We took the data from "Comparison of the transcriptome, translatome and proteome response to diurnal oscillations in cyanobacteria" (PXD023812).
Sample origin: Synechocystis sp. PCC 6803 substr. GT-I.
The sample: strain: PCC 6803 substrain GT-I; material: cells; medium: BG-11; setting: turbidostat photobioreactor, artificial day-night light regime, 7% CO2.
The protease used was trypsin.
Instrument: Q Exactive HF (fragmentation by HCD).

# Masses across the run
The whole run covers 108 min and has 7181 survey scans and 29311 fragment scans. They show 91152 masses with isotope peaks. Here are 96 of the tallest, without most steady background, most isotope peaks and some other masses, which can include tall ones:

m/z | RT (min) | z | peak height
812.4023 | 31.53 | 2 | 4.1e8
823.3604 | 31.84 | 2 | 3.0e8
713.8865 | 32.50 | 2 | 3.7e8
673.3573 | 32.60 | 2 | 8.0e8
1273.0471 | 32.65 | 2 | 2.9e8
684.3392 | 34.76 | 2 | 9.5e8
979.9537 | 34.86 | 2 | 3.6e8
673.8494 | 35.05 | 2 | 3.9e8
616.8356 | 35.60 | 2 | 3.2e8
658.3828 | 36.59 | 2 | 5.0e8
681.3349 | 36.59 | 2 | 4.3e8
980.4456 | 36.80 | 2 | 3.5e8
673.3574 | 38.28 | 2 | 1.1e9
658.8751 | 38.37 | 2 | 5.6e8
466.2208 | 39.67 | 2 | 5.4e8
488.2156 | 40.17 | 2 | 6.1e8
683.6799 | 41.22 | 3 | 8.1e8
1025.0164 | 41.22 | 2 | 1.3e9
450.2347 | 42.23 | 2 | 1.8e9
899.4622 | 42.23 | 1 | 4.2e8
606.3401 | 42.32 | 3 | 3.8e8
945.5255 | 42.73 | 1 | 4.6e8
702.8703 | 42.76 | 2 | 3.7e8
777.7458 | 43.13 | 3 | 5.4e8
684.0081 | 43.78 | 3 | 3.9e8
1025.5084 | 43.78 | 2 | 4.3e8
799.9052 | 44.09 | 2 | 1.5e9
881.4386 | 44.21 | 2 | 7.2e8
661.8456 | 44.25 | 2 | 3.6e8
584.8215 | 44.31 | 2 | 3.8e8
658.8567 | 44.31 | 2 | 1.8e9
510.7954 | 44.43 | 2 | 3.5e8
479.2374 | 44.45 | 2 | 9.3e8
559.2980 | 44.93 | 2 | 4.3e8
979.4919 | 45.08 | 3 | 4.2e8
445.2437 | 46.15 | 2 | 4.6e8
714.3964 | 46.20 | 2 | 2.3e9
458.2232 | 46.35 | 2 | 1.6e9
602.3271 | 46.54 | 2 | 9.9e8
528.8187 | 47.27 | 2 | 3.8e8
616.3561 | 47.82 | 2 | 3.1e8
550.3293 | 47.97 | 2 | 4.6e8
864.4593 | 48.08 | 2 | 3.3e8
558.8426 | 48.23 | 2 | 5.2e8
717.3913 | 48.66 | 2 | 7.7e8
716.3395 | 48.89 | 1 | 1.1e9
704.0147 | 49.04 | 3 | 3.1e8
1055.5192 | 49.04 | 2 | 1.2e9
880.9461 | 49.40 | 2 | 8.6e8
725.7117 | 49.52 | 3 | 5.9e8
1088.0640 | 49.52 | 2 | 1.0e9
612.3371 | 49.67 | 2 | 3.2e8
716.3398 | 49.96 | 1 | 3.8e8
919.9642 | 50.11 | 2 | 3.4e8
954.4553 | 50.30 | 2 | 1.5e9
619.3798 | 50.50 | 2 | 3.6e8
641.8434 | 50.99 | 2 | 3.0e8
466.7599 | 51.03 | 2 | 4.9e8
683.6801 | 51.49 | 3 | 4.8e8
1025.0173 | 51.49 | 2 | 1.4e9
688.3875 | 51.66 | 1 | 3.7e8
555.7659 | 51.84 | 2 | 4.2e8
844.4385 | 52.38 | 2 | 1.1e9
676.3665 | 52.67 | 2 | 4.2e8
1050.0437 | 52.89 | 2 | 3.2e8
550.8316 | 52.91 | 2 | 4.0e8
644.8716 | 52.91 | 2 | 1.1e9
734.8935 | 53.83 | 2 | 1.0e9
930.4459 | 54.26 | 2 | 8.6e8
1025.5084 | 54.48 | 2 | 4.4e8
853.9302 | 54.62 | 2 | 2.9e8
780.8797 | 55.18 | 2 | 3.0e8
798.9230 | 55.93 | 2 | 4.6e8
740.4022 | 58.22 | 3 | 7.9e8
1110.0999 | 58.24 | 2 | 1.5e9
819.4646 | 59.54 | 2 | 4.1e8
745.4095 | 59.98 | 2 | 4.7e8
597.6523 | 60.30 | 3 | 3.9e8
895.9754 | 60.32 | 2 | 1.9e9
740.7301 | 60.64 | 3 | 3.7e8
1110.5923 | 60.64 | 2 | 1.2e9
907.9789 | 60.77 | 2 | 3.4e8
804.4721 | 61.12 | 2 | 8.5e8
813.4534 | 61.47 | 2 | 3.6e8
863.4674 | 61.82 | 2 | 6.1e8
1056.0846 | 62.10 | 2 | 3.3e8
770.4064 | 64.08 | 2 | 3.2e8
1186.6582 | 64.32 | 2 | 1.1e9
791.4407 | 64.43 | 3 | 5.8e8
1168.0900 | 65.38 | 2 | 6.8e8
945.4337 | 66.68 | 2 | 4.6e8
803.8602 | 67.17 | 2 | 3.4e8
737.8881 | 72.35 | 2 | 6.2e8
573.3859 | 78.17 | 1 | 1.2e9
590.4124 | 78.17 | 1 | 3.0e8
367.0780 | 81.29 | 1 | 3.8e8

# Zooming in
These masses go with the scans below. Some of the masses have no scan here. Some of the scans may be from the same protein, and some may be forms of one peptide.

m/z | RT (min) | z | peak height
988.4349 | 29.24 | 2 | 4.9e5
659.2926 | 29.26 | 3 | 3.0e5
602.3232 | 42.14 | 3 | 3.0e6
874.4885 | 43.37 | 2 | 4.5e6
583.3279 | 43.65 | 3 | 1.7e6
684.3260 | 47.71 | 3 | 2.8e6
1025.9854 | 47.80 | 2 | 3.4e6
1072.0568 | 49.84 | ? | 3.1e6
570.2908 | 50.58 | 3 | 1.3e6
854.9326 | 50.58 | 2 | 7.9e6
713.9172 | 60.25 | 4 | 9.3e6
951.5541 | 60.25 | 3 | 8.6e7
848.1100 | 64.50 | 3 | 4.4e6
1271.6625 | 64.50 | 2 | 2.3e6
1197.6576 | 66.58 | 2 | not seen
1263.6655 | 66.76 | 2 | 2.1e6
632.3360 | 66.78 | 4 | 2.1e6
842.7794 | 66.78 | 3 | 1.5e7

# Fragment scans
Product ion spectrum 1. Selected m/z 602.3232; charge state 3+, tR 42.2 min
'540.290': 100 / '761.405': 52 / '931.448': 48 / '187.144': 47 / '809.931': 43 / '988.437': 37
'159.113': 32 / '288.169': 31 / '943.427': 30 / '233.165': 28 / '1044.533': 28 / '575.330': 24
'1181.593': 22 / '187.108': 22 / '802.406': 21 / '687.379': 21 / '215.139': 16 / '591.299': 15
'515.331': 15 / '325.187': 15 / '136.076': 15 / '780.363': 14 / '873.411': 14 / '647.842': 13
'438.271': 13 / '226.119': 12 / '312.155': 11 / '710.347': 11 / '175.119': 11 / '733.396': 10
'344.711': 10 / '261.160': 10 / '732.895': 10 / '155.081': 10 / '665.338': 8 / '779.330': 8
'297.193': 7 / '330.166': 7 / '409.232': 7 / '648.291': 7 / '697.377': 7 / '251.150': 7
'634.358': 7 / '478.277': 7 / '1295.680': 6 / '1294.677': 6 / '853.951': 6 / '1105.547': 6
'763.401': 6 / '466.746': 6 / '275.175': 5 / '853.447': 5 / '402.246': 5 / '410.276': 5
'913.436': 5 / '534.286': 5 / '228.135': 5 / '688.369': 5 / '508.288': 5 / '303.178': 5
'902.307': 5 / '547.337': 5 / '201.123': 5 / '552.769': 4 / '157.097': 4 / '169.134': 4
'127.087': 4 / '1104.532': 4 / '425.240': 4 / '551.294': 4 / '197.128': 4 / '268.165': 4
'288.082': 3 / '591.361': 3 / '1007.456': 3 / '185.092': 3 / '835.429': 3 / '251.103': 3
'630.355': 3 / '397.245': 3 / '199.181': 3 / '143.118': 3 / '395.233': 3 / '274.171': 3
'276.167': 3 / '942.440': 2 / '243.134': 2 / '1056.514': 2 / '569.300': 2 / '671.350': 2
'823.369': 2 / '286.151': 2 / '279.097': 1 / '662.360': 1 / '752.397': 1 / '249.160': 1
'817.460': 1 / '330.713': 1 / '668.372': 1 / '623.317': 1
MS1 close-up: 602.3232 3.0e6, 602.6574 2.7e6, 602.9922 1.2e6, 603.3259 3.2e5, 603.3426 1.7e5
Candidates: {"VSPGAVLHIEDGDLVQR": 0.99}
Source protein: DNA-directed RNA polymerase subunit beta' (rpoC2, P73334)
Matched peaks:
- a2, 159.113
- y1, 175.119
- b2, 187.108
- int(PGA), 226.119
- int(GAV), 228.135
- y2-NH3, 286.151
- int(DGD), 288.082
- y2, 303.178
- int(PGAV), 325.187
- y3, 402.246
- int(PGAVL), 438.271
- y4, 515.331
- y15^3, 540.290
- y16^3, 569.300
- int(PGAVLH), 575.330
- y10^2, 591.299
- y5, 630.355
- y11^2, 647.842
- y6, 687.379
- y12-H2O^2, 688.369
- y12^2, 697.377
- y13^2, 732.895
- y13^2 iso1, 733.396
- y14-H2O^2, 752.397
- y14^2, 761.405
- y7, 802.406
- y15^2, 809.931
- y16^2, 853.447
- y16^2 iso1, 853.951
- y8-H2O, 913.436
- y8, 931.448
- y9, 1044.533
- y10, 1181.593
- y11, 1294.677
- y11 iso1, 1295.680

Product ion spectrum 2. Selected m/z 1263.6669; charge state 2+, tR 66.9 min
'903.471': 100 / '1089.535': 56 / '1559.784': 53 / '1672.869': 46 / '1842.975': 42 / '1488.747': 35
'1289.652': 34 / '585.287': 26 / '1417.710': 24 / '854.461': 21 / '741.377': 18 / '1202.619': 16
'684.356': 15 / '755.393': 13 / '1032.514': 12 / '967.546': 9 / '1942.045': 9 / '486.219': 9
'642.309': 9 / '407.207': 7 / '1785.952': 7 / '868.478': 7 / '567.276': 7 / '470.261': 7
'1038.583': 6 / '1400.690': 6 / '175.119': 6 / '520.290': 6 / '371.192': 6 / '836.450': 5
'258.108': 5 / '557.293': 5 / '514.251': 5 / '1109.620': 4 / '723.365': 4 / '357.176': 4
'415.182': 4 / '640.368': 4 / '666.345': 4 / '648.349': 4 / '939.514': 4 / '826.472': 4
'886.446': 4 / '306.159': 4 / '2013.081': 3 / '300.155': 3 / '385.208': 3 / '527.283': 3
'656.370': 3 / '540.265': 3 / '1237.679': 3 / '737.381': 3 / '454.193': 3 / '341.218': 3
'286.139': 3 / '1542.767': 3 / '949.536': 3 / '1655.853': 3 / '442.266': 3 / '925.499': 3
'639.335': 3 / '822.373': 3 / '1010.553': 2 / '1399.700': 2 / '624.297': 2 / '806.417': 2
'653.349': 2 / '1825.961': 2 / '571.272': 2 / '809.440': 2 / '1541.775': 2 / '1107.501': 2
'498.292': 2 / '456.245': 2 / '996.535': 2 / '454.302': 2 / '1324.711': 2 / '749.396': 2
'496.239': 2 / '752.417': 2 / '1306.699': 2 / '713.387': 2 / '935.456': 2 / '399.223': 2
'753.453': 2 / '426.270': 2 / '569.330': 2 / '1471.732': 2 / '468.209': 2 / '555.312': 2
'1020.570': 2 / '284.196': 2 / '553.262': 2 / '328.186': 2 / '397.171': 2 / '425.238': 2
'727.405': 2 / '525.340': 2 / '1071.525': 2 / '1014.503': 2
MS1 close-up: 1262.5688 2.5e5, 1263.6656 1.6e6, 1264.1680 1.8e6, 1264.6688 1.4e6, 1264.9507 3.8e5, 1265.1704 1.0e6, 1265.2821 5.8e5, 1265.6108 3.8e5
Candidates: {"VDLGEAVGIIAAQSIGEPGTQLTMR": 0.99}
Source protein: DNA-directed RNA polymerase subunit beta' (rpoC2, P73334)
Matched peaks:
- y1, 175.119
- int(GEA), 258.108
- int(GII), 284.196
- int(DLG), 286.139
- int(LGE), 300.155
- y2, 306.159
- b3, 328.186
- int(AVGI), 341.218
- int(GEAV), 357.176
- int(LGEA), 371.192
- b4, 385.208
- y3, 407.207
- int(DLGE), 415.182
- b5-H2O, 496.239
- b5, 514.251
- y4, 520.290
- a6, 557.293
- b6-H2O, 567.276
- b6, 585.287
- y5, 648.349
- b7-H2O, 666.345
- b7, 684.356
- a8, 713.387
- b8-H2O, 723.365
- b8, 741.377
- y6, 749.396
- y7, 806.417
- a9, 826.472
- b9-H2O, 836.450
- b9, 854.461
- y8-NH3, 886.446
- y8, 903.471
- b10-H2O, 949.536
- b10, 967.546
- y9-H2O, 1014.503
- b11-H2O, 1020.570
- y9, 1032.514
- b11, 1038.583
- y10-H2O, 1071.525
- y10, 1089.535
- b12, 1109.620
- y11, 1202.619
- b13, 1237.679
- y12, 1289.652
- b14-H2O, 1306.699
- b14, 1324.711
- y13-H2O, 1399.700
- y13-NH3, 1400.690
- y13, 1417.710
- y14-NH3, 1471.732
- y14, 1488.747
- y15-H2O, 1541.775
- y15-NH3, 1542.767
- y15, 1559.784
- y16-NH3, 1655.853
- y16, 1672.869
- y17, 1785.952
- y18-NH3, 1825.961
- y18, 1842.975
- y19, 1942.045
- y20, 2013.081

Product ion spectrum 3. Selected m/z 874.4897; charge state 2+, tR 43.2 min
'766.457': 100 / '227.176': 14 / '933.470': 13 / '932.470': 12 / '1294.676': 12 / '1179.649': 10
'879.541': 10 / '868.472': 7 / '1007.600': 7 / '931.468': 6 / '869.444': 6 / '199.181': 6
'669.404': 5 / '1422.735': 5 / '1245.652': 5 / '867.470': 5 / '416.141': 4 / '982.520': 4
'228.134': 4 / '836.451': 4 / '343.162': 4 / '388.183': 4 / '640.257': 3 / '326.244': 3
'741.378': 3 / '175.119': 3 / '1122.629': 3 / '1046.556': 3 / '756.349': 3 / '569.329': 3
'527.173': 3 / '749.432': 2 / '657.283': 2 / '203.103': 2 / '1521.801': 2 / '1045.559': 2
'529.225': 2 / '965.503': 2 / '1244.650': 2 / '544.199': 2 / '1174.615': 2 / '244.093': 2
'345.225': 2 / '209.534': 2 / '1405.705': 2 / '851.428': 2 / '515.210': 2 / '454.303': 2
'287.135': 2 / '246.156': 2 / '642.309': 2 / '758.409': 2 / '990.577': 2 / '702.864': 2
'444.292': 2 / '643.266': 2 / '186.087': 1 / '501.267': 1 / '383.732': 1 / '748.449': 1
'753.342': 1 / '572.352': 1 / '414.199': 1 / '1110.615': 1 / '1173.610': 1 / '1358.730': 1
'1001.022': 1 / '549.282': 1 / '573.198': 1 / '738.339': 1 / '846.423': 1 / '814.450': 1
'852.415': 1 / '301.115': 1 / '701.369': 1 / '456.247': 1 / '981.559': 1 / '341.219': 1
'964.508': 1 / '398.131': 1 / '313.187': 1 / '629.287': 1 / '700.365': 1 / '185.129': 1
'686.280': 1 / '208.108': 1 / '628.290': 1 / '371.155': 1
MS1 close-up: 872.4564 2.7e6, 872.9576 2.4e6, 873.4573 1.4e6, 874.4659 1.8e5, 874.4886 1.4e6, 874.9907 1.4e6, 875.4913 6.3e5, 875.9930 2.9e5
Candidates: {"LLVQDGDQIPPGAVVAR": 0.99}
Source protein: DNA-directed RNA polymerase subunit beta' (rpoC2, P73334)
Matched peaks:
- y1, 175.119
- a2, 199.181
- b2, 227.176
- int(VQ), 228.134
- int(QD), 244.093
- y2, 246.156
- int(QDG), 301.115
- b3, 326.244
- int(LVQ), 341.219
- int(VQD), 343.162
- y3, 345.225
- y8^2, 383.732
- int(GDQI), 414.199
- int(QDGD), 416.141
- y4, 444.292
- b4, 454.303
- int(LVQD), 456.247
- b5, 569.329
- y6, 572.352
- y7, 669.404
- y14-H2O^2, 702.864
- b7, 741.378
- y8-NH3, 749.432
- y8, 766.457
- b8-H2O, 851.428
- b8-NH3, 852.415
- b8, 869.444
- y9, 879.541
- b9-H2O, 964.508
- b9-NH3, 965.503
- b9, 982.520
- y10-NH3, 990.577
- y10, 1007.600
- y11, 1122.629
- y12, 1179.649
- y13, 1294.676
- y14-NH3, 1405.705
- y14, 1422.735
- y15, 1521.801

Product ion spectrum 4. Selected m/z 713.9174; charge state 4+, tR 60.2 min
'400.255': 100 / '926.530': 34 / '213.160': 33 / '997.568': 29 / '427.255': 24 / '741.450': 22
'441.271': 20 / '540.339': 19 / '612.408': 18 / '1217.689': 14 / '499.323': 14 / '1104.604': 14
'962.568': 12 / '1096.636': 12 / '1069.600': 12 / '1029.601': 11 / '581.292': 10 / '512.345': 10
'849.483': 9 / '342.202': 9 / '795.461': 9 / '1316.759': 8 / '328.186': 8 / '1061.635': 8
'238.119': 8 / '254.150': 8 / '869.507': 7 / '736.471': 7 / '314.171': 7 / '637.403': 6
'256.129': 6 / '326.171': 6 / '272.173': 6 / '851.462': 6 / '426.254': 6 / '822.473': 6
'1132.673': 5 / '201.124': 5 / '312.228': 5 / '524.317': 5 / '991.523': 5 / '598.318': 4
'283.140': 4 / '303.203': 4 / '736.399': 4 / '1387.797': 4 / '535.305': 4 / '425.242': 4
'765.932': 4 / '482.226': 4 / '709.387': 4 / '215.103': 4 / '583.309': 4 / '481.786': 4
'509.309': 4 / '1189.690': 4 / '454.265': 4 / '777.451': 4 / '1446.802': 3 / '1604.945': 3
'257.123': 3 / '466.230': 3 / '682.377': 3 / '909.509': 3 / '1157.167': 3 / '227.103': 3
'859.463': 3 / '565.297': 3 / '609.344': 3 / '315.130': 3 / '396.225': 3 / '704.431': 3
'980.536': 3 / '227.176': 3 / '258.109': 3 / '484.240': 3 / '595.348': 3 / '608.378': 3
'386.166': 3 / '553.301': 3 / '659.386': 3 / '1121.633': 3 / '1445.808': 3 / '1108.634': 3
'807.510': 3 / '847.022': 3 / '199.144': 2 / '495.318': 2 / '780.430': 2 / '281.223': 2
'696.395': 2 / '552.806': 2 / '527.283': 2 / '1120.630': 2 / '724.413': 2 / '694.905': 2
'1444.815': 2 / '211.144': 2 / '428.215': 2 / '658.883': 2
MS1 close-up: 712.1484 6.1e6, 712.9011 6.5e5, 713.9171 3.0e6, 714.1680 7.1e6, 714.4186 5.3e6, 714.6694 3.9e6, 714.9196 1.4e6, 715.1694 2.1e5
Candidates: {"LVVDLPSAPEVKPGQLLVAGQELVPGVK": 0.99}
Source protein: DNA-directed RNA polymerase subunit beta' (rpoC2, P73334)
Matched peaks:
- int(VV), 199.144
- int(LP), 211.144
- b2, 213.160
- int(VD), 215.103
- int(PE), 227.103
- int(LL), 227.176
- int(PSA-H2O), 238.119
- int(VPG), 254.150
- int(PSA), 256.129
- int(AGQ), 257.123
- int(QE), 258.109
- int(PGQ), 283.140
- y3, 303.203
- b3, 312.228
- int(VVD), 314.171
- int(GQE), 315.130
- int(DLP), 326.171
- int(VDL), 328.186
- int(ELV), 342.202
- int(AGQE), 386.166
- int(PGQL), 396.225
- y4, 400.255
- int(VDLP), 425.242
- y8-H2O^2, 426.254
- b4, 427.255
- int(GQEL), 428.215
- int(PEVK), 454.265
- int(PSAPE), 482.226
- y5, 499.323
- int(PGQLL), 509.309
- a5, 512.345
- b5, 540.339
- int(PSAPEV), 581.292
- int(PGQLLV), 608.378
- y6, 612.408
- y7, 741.450
- b15^2, 765.932
- b8-H2O, 777.451
- b8, 795.461
- b16^2, 822.473
- y8, 869.507
- y9-NH3, 909.509
- y9, 926.530
- y10-NH3, 980.536
- y10, 997.568
- y20^2, 1029.601
- y11, 1096.636
- y22^2, 1108.634
- b11, 1120.630
- b11 iso1, 1121.633
- y23^2, 1157.167
- y16, 1604.945

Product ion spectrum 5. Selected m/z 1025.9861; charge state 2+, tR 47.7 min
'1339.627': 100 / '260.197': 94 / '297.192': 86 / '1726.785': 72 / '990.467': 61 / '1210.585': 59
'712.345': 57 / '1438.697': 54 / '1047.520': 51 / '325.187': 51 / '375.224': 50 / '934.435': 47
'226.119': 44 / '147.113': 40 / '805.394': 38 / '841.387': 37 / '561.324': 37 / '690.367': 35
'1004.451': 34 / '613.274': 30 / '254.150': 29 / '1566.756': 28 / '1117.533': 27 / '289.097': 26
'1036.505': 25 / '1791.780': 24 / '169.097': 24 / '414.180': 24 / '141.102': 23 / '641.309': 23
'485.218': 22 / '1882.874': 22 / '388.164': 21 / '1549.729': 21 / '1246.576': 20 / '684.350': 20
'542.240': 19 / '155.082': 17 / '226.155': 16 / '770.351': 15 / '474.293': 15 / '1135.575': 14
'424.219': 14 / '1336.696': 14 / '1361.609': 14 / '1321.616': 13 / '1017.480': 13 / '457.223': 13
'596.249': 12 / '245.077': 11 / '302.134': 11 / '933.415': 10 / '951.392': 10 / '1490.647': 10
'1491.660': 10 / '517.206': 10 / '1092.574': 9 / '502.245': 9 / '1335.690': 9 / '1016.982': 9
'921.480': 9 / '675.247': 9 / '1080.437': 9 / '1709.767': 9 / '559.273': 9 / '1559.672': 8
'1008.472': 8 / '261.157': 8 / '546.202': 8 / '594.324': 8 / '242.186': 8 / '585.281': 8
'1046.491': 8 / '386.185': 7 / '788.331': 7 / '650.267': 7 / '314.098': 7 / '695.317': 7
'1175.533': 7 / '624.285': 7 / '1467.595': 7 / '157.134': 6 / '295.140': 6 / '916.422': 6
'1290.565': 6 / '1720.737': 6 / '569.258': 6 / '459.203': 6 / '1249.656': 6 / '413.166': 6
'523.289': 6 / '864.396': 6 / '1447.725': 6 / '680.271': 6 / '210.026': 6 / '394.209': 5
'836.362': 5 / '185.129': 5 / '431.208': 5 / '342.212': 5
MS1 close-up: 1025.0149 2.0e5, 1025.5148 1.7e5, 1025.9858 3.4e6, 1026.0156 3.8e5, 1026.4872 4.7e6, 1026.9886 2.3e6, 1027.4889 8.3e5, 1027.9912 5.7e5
Candidates: {"APGVC[Carbamidomethyl]QVEYLEDESVDIK": 0.99}
Source protein: DNA-directed RNA polymerase subunit beta' (rpoC2, P73334)
Matched peaks:
- a2, 141.102
- y1, 147.113
- int(PG), 155.082
- b2, 169.097
- b3, 226.119
- y2-H2O, 242.186
- int(ED), 245.077
- int(PGV), 254.150
- y2, 260.197
- int(C[Carbamidomethyl]Q), 289.097
- a4, 297.192
- int(SVD), 302.134
- b4, 325.187
- y3, 375.224
- int(VC[Carbamidomethyl]Q), 388.164
- int(PGVC[Carbamidomethyl]), 414.180
- a5, 457.223
- y4, 474.293
- b5, 485.218
- int(C[Carbamidomethyl]QVE), 517.206
- int(PGVC[Carbamidomethyl]Q), 542.240
- y5, 561.324
- a6, 585.281
- b6-NH3, 596.249
- b6, 613.274
- int(PGVC[Carbamidomethyl]QV), 641.309
- a7, 684.350
- y6, 690.367
- b7-NH3, 695.317
- b7, 712.345
- y7, 805.394
- b8, 841.387
- y8-H2O, 916.422
- y8, 934.435
- y17^2, 990.467
- b9, 1004.451
- p-H2O^2, 1016.982
- p-NH3^2, 1017.480
- y9, 1047.520
- b10, 1117.533
- y10, 1210.585
- b11, 1246.576
- y11-H2O, 1321.616
- y11, 1339.627
- b12, 1361.609
- y12, 1438.697
- b13, 1490.647
- b13 iso1, 1491.660
- y13-NH3, 1549.729
- b14-H2O, 1559.672
- y13, 1566.756
- y14-NH3, 1709.767
- y14, 1726.785
- b16, 1791.780
- y16, 1882.874

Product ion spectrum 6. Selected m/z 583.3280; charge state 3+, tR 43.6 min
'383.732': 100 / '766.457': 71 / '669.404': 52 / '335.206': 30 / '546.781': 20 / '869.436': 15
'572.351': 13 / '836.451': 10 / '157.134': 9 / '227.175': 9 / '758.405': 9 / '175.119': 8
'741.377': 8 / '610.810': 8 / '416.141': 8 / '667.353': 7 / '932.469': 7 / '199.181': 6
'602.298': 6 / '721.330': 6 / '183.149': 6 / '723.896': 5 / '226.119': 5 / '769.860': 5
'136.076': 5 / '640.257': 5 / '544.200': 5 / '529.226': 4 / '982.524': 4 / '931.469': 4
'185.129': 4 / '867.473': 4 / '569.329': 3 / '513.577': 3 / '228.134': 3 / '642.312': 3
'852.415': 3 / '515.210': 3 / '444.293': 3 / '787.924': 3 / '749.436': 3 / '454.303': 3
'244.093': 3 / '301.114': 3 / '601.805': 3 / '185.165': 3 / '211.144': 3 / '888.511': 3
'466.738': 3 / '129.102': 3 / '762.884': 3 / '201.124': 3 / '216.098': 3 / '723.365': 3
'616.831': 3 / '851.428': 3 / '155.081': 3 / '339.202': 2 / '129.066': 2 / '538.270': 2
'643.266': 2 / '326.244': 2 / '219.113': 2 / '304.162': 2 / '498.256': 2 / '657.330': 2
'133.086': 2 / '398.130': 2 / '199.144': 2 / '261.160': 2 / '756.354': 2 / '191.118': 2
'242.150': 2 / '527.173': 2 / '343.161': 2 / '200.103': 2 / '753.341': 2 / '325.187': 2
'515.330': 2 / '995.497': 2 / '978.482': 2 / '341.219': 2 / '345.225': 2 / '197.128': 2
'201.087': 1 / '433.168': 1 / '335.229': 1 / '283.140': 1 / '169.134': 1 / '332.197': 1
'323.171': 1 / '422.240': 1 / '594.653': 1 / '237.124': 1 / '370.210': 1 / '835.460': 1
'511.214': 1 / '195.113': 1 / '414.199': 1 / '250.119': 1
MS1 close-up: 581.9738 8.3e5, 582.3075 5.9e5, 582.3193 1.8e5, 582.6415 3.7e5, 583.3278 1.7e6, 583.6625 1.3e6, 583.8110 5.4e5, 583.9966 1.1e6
Same neutral mass as scan 3, in a different charge state and at about the same time. The peaks in common include scan 3's b9, y1, y3, y4, y6, y7, y8 and y8^2.
Candidates: {"LLVQDGDQIPPGAVVAR": 0.99}
Source protein: DNA-directed RNA polymerase subunit beta' (rpoC2, P73334)
Matched peaks:
- int(GA), 129.066
- int(PG), 155.081
- y1, 175.119
- int(IP-CO), 183.149
- int(PP), 195.113
- int(VV), 199.144
- a2, 199.181
- int(IP), 211.144
- int(QD-CO), 216.098
- int(PGA), 226.119
- b2, 227.175
- int(VQ), 228.134
- int(QI), 242.150
- int(QD), 244.093
- int(QDG), 301.114
- int(PPGA), 323.171
- int(PGAV), 325.187
- b3, 326.244
- y7^2, 335.206
- int(QIP), 339.202
- int(LVQ), 341.219
- int(VQD), 343.161
- y3, 345.225
- y8^2, 383.732
- int(GDQI), 414.199
- int(QDGD), 416.141
- int(PPGAV), 422.240
- y4, 444.293
- b4, 454.303
- y5, 515.330
- b5, 569.329
- y6, 572.351
- y7, 669.404
- b7-H2O, 723.365
- b7, 741.377
- y8-NH3, 749.436
- y8, 766.457
- b8-H2O, 851.428
- b8-NH3, 852.415
- b8, 869.436
- b9, 982.524

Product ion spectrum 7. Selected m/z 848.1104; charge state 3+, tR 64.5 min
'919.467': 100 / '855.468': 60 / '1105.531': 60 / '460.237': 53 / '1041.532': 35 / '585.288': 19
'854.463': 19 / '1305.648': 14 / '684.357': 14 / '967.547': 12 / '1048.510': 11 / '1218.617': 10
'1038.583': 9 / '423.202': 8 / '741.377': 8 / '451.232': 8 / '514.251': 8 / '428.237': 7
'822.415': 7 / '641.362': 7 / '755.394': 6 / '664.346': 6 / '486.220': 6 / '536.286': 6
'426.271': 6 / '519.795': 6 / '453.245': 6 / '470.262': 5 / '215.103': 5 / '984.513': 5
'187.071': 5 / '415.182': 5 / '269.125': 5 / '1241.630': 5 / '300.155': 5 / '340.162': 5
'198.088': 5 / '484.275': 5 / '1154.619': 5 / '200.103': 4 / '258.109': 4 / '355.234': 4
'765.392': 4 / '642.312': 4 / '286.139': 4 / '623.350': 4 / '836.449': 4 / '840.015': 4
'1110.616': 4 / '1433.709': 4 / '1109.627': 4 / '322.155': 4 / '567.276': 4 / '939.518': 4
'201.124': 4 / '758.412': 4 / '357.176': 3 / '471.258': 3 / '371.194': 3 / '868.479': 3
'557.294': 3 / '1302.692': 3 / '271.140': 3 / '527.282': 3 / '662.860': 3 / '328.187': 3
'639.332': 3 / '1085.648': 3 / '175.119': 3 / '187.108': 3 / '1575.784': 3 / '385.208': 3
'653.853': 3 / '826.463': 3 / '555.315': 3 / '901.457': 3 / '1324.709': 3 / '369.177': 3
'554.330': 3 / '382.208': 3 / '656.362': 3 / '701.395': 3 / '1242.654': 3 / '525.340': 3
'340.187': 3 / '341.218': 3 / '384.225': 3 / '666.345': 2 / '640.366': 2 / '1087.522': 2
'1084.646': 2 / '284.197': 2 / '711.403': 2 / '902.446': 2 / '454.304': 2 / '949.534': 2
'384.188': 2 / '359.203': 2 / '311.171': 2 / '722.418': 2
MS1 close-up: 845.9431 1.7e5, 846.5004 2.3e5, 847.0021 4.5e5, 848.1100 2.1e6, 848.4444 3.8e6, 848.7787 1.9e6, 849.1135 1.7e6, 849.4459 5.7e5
Relative to scan 2, the neutral mass is about 15.99 Da heavier. Recurring here: that scan's b7, b8, b9, b10, b11, b12, b14 and y1. Moved by the same mass: scan 2's y2 to 322.155, y3 to 423.202, y4 to 536.286, y5 to 664.346, y6 to 765.392.
Candidates: {"VDLGEAVGIIAAQSIGEPGTQLTM[Oxidation]R": 0.99}
Source protein: DNA-directed RNA polymerase subunit beta' (rpoC2, P73334)
Matched peaks:
- y1, 175.119
- int(GE), 187.071
- a2, 187.108
- int(AQ), 200.103
- int(SI), 201.124
- b2, 215.103
- int(GEA), 258.109
- int(AAQ), 271.140
- int(GII), 284.197
- int(DLG), 286.139
- int(LGE), 300.155
- y2, 322.155
- b3, 328.187
- int(AVGI), 341.218
- int(GIIA), 355.234
- int(GEAV), 357.176
- y3-CH4SO, 359.203
- int(LGEA), 371.194
- int(PGTQ), 384.188
- int(IAAQ), 384.225
- b4, 385.208
- int(DLGE), 415.182
- y3, 423.202
- y8-CH4SO^2, 428.237
- y8-H2O^2, 451.232
- y8^2, 460.237
- b5, 514.251
- y4, 536.286
- a6, 557.294
- b6-H2O, 567.276
- b6, 585.288
- a7, 656.362
- y5, 664.346
- b7-H2O, 666.345
- b7, 684.357
- y6-CH4SO, 701.395
- b8, 741.377
- y7-CH4SO, 758.412
- y6, 765.392
- y7, 822.415
- a9, 826.463
- b9-H2O, 836.449
- b9, 854.463
- y8-CH4SO, 855.468
- y8-H2O, 901.457
- y8-NH3, 902.446
- y8, 919.467
- b10-H2O, 949.534
- b10, 967.547
- y9-CH4SO, 984.513
- b11, 1038.583
- y10-CH4SO, 1041.532
- y9, 1048.510
- y10-H2O, 1087.522
- y10, 1105.531
- b12, 1109.627
- y11-CH4SO, 1154.619
- y11, 1218.617
- y12, 1305.648
- b14, 1324.709
- y13, 1433.709
- y15, 1575.784

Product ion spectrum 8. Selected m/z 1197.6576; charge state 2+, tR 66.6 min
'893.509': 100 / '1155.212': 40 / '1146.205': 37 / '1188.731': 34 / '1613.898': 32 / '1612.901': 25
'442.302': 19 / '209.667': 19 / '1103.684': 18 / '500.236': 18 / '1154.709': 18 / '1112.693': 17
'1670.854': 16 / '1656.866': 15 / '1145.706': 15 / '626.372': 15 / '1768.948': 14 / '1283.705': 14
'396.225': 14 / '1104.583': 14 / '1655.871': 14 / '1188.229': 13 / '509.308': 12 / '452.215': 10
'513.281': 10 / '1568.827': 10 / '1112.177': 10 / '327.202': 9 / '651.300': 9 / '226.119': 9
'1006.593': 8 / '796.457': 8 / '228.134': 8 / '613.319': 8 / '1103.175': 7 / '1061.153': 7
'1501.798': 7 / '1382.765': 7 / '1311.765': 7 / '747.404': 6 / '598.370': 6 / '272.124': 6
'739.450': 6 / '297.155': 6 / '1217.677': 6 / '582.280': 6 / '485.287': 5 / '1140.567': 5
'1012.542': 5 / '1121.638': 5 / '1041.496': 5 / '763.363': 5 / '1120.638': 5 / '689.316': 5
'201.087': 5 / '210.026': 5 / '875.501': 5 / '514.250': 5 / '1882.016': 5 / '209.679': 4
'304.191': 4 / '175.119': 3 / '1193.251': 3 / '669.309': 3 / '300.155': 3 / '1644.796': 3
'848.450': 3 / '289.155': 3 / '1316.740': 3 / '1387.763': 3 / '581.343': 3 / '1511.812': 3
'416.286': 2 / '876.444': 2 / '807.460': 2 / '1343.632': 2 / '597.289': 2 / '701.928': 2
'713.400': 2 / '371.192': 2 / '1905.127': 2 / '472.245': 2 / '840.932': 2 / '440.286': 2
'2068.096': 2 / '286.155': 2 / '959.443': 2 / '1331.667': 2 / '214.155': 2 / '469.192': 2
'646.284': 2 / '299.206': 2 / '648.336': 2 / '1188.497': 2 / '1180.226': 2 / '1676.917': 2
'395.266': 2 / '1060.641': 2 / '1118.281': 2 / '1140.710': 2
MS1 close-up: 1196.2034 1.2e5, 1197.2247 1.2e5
Candidates: {"GGLVWILSGEVYNLPPGAEPVVK": 0.99}
Source protein: DNA-directed RNA polymerase subunit beta' (rpoC2, P73334)
Matched peaks:
- int(PGA), 226.119
- b3, 228.134
- a4, 299.206
- b4, 327.202
- y4, 442.302
- int(PPGAE), 452.215
- a5, 485.287
- b5, 513.281
- a6, 598.370
- b6, 626.372
- b7, 739.450
- y14-H2O^2, 747.404
- y8, 796.457
- y9-H2O, 875.501
- y9, 893.509
- y10, 1006.593
- b10, 1012.542
- y11, 1120.638
- y11 iso1, 1121.638
- y12, 1283.705
- y13, 1382.765
- b14, 1501.798
- y14, 1511.812
- y15, 1568.827
- y16, 1655.871
- y16 iso1, 1656.866
- y17, 1768.948
- y18, 1882.016
- y19, 2068.096

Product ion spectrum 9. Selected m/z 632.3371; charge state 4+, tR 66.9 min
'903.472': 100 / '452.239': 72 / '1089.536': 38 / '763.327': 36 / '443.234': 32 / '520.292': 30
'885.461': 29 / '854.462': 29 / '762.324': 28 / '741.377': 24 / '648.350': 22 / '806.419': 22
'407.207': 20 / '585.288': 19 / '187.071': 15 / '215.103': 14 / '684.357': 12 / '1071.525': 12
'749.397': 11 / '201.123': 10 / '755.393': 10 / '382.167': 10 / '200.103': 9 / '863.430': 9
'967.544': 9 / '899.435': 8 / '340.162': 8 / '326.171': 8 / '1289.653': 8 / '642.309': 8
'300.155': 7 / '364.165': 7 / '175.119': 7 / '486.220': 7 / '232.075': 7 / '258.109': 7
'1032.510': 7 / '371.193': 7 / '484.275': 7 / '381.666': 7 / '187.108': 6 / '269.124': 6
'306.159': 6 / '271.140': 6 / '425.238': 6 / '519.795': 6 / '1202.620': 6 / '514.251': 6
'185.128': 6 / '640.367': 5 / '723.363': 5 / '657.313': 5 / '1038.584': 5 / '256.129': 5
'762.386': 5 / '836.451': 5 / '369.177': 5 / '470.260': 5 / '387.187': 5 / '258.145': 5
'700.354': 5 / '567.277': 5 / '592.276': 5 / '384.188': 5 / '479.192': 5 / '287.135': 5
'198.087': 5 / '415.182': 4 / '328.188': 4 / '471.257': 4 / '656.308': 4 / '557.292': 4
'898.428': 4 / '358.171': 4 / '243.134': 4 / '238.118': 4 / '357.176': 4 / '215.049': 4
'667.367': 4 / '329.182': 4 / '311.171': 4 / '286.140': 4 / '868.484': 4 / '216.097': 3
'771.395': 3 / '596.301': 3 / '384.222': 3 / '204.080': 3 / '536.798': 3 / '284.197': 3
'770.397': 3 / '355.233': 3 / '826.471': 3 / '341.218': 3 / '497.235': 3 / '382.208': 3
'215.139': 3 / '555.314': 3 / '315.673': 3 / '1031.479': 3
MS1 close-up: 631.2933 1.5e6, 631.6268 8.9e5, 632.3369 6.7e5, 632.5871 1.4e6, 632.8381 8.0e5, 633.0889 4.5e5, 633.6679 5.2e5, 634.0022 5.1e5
Same neutral mass as scan 2, at another charge and at about the same time. Shared peaks include that scan's y5, y6, y7, y8, y9, y10, y11 and y12.
Candidates: {"VDLGEAVGIIAAQSIGEPGTQLTMR": 0.99}
Source protein: DNA-directed RNA polymerase subunit beta' (rpoC2, P73334)
Matched peaks:
- y1, 175.119
- int(IA), 185.128
- int(GE), 187.071
- a2, 187.108
- int(QS-H2O), 198.087
- int(AQ), 200.103
- int(SI), 201.123
- b2, 215.103
- int(LT), 215.139
- int(QS), 216.097
- int(PGT-H2O), 238.118
- int(PGT), 256.129
- int(GEA), 258.109
- int(SIG), 258.145
- int(AQS-H2O), 269.124
- int(AAQ), 271.140
- int(GII), 284.197
- int(DLG), 286.140
- int(AQS), 287.135
- int(LGE), 300.155
- y2, 306.159
- int(QSI-H2O), 311.171
- y5-H2O^2, 315.673
- b3, 328.188
- int(QSI), 329.182
- int(AVGI), 341.218
- int(GIIA), 355.233
- int(GEAV), 357.176
- int(AAQS), 358.171
- int(LGEA), 371.193
- int(PGTQ), 384.188
- int(IAAQ), 384.222
- int(SIGE), 387.187
- y3, 407.207
- int(DLGE), 415.182
- y8-H2O^2, 443.234
- y8^2, 452.239
- b5, 514.251
- y4, 520.292
- a6, 557.292
- b6-H2O, 567.277
- b6, 585.288
- y5, 648.350
- b7, 684.357
- y13-H2O^2, 700.354
- b8-H2O, 723.363
- b8, 741.377
- y6, 749.397
- y15-H2O^2, 771.395
- y7, 806.419
- a9, 826.471
- b9-H2O, 836.451
- b9, 854.462
- y8-H2O, 885.461
- y8, 903.472
- b10, 967.544
- y9, 1032.510
- b11, 1038.584
- y10-H2O, 1071.525
- y10, 1089.536
- y11, 1202.620
- y12, 1289.653

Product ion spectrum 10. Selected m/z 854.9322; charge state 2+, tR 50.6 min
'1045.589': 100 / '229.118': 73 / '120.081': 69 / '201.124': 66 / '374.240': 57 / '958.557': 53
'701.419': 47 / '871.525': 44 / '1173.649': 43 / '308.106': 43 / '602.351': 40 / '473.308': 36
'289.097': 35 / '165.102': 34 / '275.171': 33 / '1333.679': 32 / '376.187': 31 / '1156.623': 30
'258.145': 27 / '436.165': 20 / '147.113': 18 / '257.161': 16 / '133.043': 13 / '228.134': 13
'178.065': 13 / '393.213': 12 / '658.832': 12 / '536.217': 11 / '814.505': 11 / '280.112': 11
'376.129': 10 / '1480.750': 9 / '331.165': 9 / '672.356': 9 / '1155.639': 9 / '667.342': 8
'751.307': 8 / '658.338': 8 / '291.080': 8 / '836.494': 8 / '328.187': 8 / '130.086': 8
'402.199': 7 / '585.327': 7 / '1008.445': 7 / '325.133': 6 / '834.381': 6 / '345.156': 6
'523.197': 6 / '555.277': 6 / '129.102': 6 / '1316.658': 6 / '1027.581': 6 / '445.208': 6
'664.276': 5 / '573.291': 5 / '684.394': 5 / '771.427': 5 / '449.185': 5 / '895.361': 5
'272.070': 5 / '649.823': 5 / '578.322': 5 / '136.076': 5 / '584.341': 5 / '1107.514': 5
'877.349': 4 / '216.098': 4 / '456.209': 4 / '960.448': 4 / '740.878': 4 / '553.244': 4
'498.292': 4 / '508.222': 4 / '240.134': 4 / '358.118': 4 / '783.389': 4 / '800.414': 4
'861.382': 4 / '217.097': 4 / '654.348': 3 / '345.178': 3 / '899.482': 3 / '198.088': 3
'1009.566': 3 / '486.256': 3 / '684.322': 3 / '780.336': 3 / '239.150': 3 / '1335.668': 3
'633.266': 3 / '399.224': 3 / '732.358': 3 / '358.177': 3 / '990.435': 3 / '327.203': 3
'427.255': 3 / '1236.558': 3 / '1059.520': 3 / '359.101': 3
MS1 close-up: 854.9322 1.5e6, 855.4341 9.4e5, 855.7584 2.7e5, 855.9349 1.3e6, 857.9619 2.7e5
Candidates: {"DIFC[Carbamidomethyl]QSSGIVEVVQK": 0.99}
Source protein: DNA-directed RNA polymerase subunit beta' (rpoC2, P73334)
Matched peaks:
- F immonium, 120.081
- y1-H2O, 129.102
- y1-NH3, 130.086
- C(cam) immonium, 133.043
- y1, 147.113
- int(QS-H2O), 198.088
- a2, 201.124
- int(QS), 216.098
- int(VQ), 228.134
- b2, 229.118
- y2-H2O, 257.161
- y2-NH3, 258.145
- y2, 275.171
- int(FC[Carbamidomethyl]-CO), 280.112
- int(C[Carbamidomethyl]Q), 289.097
- int(FC[Carbamidomethyl]), 308.106
- int(VVQ), 327.203
- int(VEV), 328.187
- int(SSGI), 345.178
- int(C[Carbamidomethyl]QS-H2O), 358.118
- b3-H2O, 358.177
- y3, 374.240
- int(C[Carbamidomethyl]QS), 376.129
- b3, 376.187
- int(GIVE), 399.224
- int(VEVV), 427.255
- int(FC[Carbamidomethyl]Q), 436.165
- y4, 473.308
- a4, 508.222
- int(FC[Carbamidomethyl]QS), 523.197
- b4, 536.217
- y11-H2O^2, 578.322
- y5-H2O, 584.341
- y5-NH3, 585.327
- y5, 602.351
- y12-H2O^2, 658.338
- y12-NH3^2, 658.832
- b5, 664.276
- y12^2, 667.342
- y6-NH3, 684.394
- y6, 701.419
- y13-NH3^2, 732.358
- y13^2, 740.878
- b6, 751.307
- y7, 814.505
- y8, 871.525
- b8-H2O, 877.349
- b8, 895.361
- y9, 958.557
- b9-H2O, 990.435
- b9, 1008.445
- y10-H2O, 1027.581
- y10, 1045.589
- b10, 1107.514
- y11-H2O, 1155.639
- y11-NH3, 1156.623
- y11, 1173.649
- b11, 1236.558
- y12-NH3, 1316.658
- y12, 1333.679
- y13, 1480.750

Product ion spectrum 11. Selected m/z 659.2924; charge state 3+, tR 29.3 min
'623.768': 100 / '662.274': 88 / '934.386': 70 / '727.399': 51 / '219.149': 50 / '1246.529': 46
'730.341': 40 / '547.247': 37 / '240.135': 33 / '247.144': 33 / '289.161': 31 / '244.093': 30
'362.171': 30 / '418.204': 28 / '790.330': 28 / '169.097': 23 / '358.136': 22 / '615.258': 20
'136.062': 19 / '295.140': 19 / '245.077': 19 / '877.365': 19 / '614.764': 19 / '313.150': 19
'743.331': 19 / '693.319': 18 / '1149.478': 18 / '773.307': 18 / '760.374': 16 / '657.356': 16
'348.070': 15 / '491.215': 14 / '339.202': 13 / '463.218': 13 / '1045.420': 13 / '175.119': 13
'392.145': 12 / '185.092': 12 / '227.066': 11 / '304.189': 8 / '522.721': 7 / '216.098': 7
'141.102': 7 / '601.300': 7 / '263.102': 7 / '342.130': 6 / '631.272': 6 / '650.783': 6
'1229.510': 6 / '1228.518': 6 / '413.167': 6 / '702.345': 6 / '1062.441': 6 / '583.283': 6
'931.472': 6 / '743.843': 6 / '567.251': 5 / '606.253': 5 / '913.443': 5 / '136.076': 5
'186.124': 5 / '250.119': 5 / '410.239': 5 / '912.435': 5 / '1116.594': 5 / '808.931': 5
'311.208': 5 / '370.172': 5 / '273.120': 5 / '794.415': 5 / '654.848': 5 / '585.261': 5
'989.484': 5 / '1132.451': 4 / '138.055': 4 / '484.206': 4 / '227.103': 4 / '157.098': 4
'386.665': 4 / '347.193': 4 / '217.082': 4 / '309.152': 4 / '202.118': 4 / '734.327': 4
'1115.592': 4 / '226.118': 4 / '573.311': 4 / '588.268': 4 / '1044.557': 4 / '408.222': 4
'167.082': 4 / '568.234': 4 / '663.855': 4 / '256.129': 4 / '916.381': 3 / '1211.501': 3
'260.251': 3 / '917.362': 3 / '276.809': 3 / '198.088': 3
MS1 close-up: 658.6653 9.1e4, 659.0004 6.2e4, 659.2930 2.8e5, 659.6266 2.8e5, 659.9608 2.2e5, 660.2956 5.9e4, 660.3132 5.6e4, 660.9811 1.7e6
Candidates: {"VFDEPAAPSQGSQN[Deamidated]EEGGR": 0.99}
Source protein: DNA-directed RNA polymerase subunit beta' (rpoC2, P73334)
Matched peaks:
- int(PA-CO), 141.102
- int(PS-CO), 157.098
- int(PS-H2O), 167.082
- int(PA), 169.097
- y1, 175.119
- int(PS), 185.092
- int(SQ-H2O), 198.088
- int(SQ), 216.098
- int(DE-CO), 217.082
- a2, 219.149
- int(DE-H2O), 227.066
- int(EP), 227.103
- int(PAA), 240.135
- int(QN[Deamidated]), 244.093
- int(DE), 245.077
- b2, 247.144
- int(APS), 256.129
- int(FD), 263.102
- int(SQG), 273.120
- y3, 289.161
- int(PSQ-H2O), 295.140
- int(PSQ), 313.150
- int(DEP), 342.130
- b3, 362.171
- int(PSQG), 370.172
- y7-H2O^2, 386.665
- int(FDE), 392.145
- int(DEPA), 413.167
- y4, 418.204
- a4, 463.218
- b4, 491.215
- y10-H2O^2, 522.721
- y5, 547.247
- int(PSQGSQ), 585.261
- b5, 588.268
- y12-H2O^2, 614.764
- y12-NH3^2, 615.258
- y12^2, 623.768
- y6, 662.274
- a7, 702.345
- b7, 730.341
- y15-H2O^2, 734.327
- y15^2, 743.331
- y7-NH3, 773.307
- y7, 790.330
- y8, 877.365
- y9-H2O, 916.381
- y9-NH3, 917.362
- y9, 934.386
- y10-NH3, 1045.420
- y10, 1062.441
- y11-NH3, 1132.451
- y11, 1149.478
- y12-H2O, 1228.518
- y12-NH3, 1229.510
- y12, 1246.529

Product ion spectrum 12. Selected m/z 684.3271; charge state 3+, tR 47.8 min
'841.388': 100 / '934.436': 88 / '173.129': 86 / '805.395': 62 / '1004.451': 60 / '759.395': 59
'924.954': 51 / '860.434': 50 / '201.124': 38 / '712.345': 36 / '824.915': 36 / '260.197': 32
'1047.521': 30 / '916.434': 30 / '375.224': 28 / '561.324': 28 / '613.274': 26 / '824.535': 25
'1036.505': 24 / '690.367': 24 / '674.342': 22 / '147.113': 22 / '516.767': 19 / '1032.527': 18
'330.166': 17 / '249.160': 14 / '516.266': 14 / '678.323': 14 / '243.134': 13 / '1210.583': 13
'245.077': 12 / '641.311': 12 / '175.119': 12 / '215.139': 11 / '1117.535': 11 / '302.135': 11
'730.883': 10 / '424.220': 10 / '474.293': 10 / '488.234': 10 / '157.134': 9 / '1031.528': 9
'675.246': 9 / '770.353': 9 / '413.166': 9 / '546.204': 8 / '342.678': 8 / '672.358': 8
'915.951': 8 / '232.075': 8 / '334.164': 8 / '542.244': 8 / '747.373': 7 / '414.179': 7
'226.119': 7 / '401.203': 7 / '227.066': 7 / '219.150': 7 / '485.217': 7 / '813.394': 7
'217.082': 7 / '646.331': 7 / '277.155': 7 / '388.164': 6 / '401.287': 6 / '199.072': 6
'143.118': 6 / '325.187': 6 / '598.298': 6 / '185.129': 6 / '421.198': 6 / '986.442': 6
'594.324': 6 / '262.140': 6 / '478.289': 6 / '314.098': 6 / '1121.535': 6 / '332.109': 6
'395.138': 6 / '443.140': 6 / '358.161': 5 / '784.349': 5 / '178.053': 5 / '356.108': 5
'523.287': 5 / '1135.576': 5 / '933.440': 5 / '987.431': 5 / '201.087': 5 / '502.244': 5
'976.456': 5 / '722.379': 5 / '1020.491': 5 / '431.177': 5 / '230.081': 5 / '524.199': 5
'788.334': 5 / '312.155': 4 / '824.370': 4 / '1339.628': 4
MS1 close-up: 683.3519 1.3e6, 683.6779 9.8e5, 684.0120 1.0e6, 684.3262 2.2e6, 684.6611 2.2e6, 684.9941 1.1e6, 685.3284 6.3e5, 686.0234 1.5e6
The same neutral mass as scan 5, at another charge and at about the same time. The peaks in common include scan 5's y4, y5, y6, y7, y8, y9, y10 and y11.
Candidates: {"APGVC[Carbamidomethyl]QVEYLEDESVDIK": 0.99}
Source protein: DNA-directed RNA polymerase subunit beta' (rpoC2, P73334)
Matched peaks:
- y1, 147.113
- int(ES-H2O), 199.072
- int(LE-CO), 215.139
- int(ES), 217.082
- b3, 226.119
- int(ED-H2O), 227.066
- int(LE), 243.134
- int(ED), 245.077
- int(YL-CO), 249.160
- y2, 260.197
- int(YL), 277.155
- int(SVD), 302.135
- int(DES-H2O), 314.098
- b4, 325.187
- int(DES), 332.109
- int(LED), 358.161
- y3, 375.224
- int(VC[Carbamidomethyl]Q), 388.164
- int(PGVC[Carbamidomethyl]), 414.179
- int(DESV), 431.177
- y4, 474.293
- b5, 485.217
- y5, 561.324
- b6, 613.274
- int(PGVC[Carbamidomethyl]QV), 641.311
- y6-H2O, 672.358
- p-H2O^3, 678.323
- y6, 690.367
- b7, 712.345
- y7, 805.395
- a8, 813.394
- b8, 841.388
- y8-H2O, 916.434
- y8, 934.436
- a9, 976.456
- b9-H2O, 986.442
- b9-NH3, 987.431
- b9, 1004.451
- y9, 1047.521
- b10, 1117.535
- y10, 1210.583
- y11, 1339.628

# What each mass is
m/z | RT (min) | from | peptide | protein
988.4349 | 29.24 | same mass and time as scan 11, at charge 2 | VFDEPAAPSQGSQN[Deamidated]EEGGR | rpoC2
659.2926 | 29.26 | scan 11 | VFDEPAAPSQGSQN[Deamidated]EEGGR | rpoC2
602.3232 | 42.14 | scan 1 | VSPGAVLHIEDGDLVQR | rpoC2
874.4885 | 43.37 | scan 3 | LLVQDGDQIPPGAVVAR | rpoC2
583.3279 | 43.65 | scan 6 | LLVQDGDQIPPGAVVAR | rpoC2
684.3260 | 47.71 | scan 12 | APGVC[Carbamidomethyl]QVEYLEDESVDIK | rpoC2
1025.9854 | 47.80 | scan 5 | APGVC[Carbamidomethyl]QVEYLEDESVDIK | rpoC2
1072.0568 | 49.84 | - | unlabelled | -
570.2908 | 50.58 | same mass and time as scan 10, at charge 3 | DIFC[Carbamidomethyl]QSSGIVEVVQK | rpoC2
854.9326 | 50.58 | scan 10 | DIFC[Carbamidomethyl]QSSGIVEVVQK | rpoC2
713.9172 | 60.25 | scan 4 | LVVDLPSAPEVKPGQLLVAGQELVPGVK | rpoC2
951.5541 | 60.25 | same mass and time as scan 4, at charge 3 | LVVDLPSAPEVKPGQLLVAGQELVPGVK | rpoC2
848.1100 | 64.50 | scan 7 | VDLGEAVGIIAAQSIGEPGTQLTM[Oxidation]R | rpoC2
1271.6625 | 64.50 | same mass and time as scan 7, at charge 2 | VDLGEAVGIIAAQSIGEPGTQLTM[Oxidation]R | rpoC2
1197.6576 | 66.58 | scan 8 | GGLVWILSGEVYNLPPGAEPVVK | rpoC2
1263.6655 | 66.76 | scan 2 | VDLGEAVGIIAAQSIGEPGTQLTMR | rpoC2
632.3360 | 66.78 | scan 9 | VDLGEAVGIIAAQSIGEPGTQLTMR | rpoC2
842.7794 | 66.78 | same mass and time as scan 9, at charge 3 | VDLGEAVGIIAAQSIGEPGTQLTMR | rpoC2

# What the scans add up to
- Scans 1, 2, 3, 4, 5, 6, 7, 8, 9, 10, 11 and 12: 8 peptides of DNA-directed RNA polymerase subunit beta' (rpoC2, P73334). These scans cover residues 307-331, 470-492, 649-663, 733-751, 841-857, 890-917, 946-962 and 1004-1021 of its 1317 residues.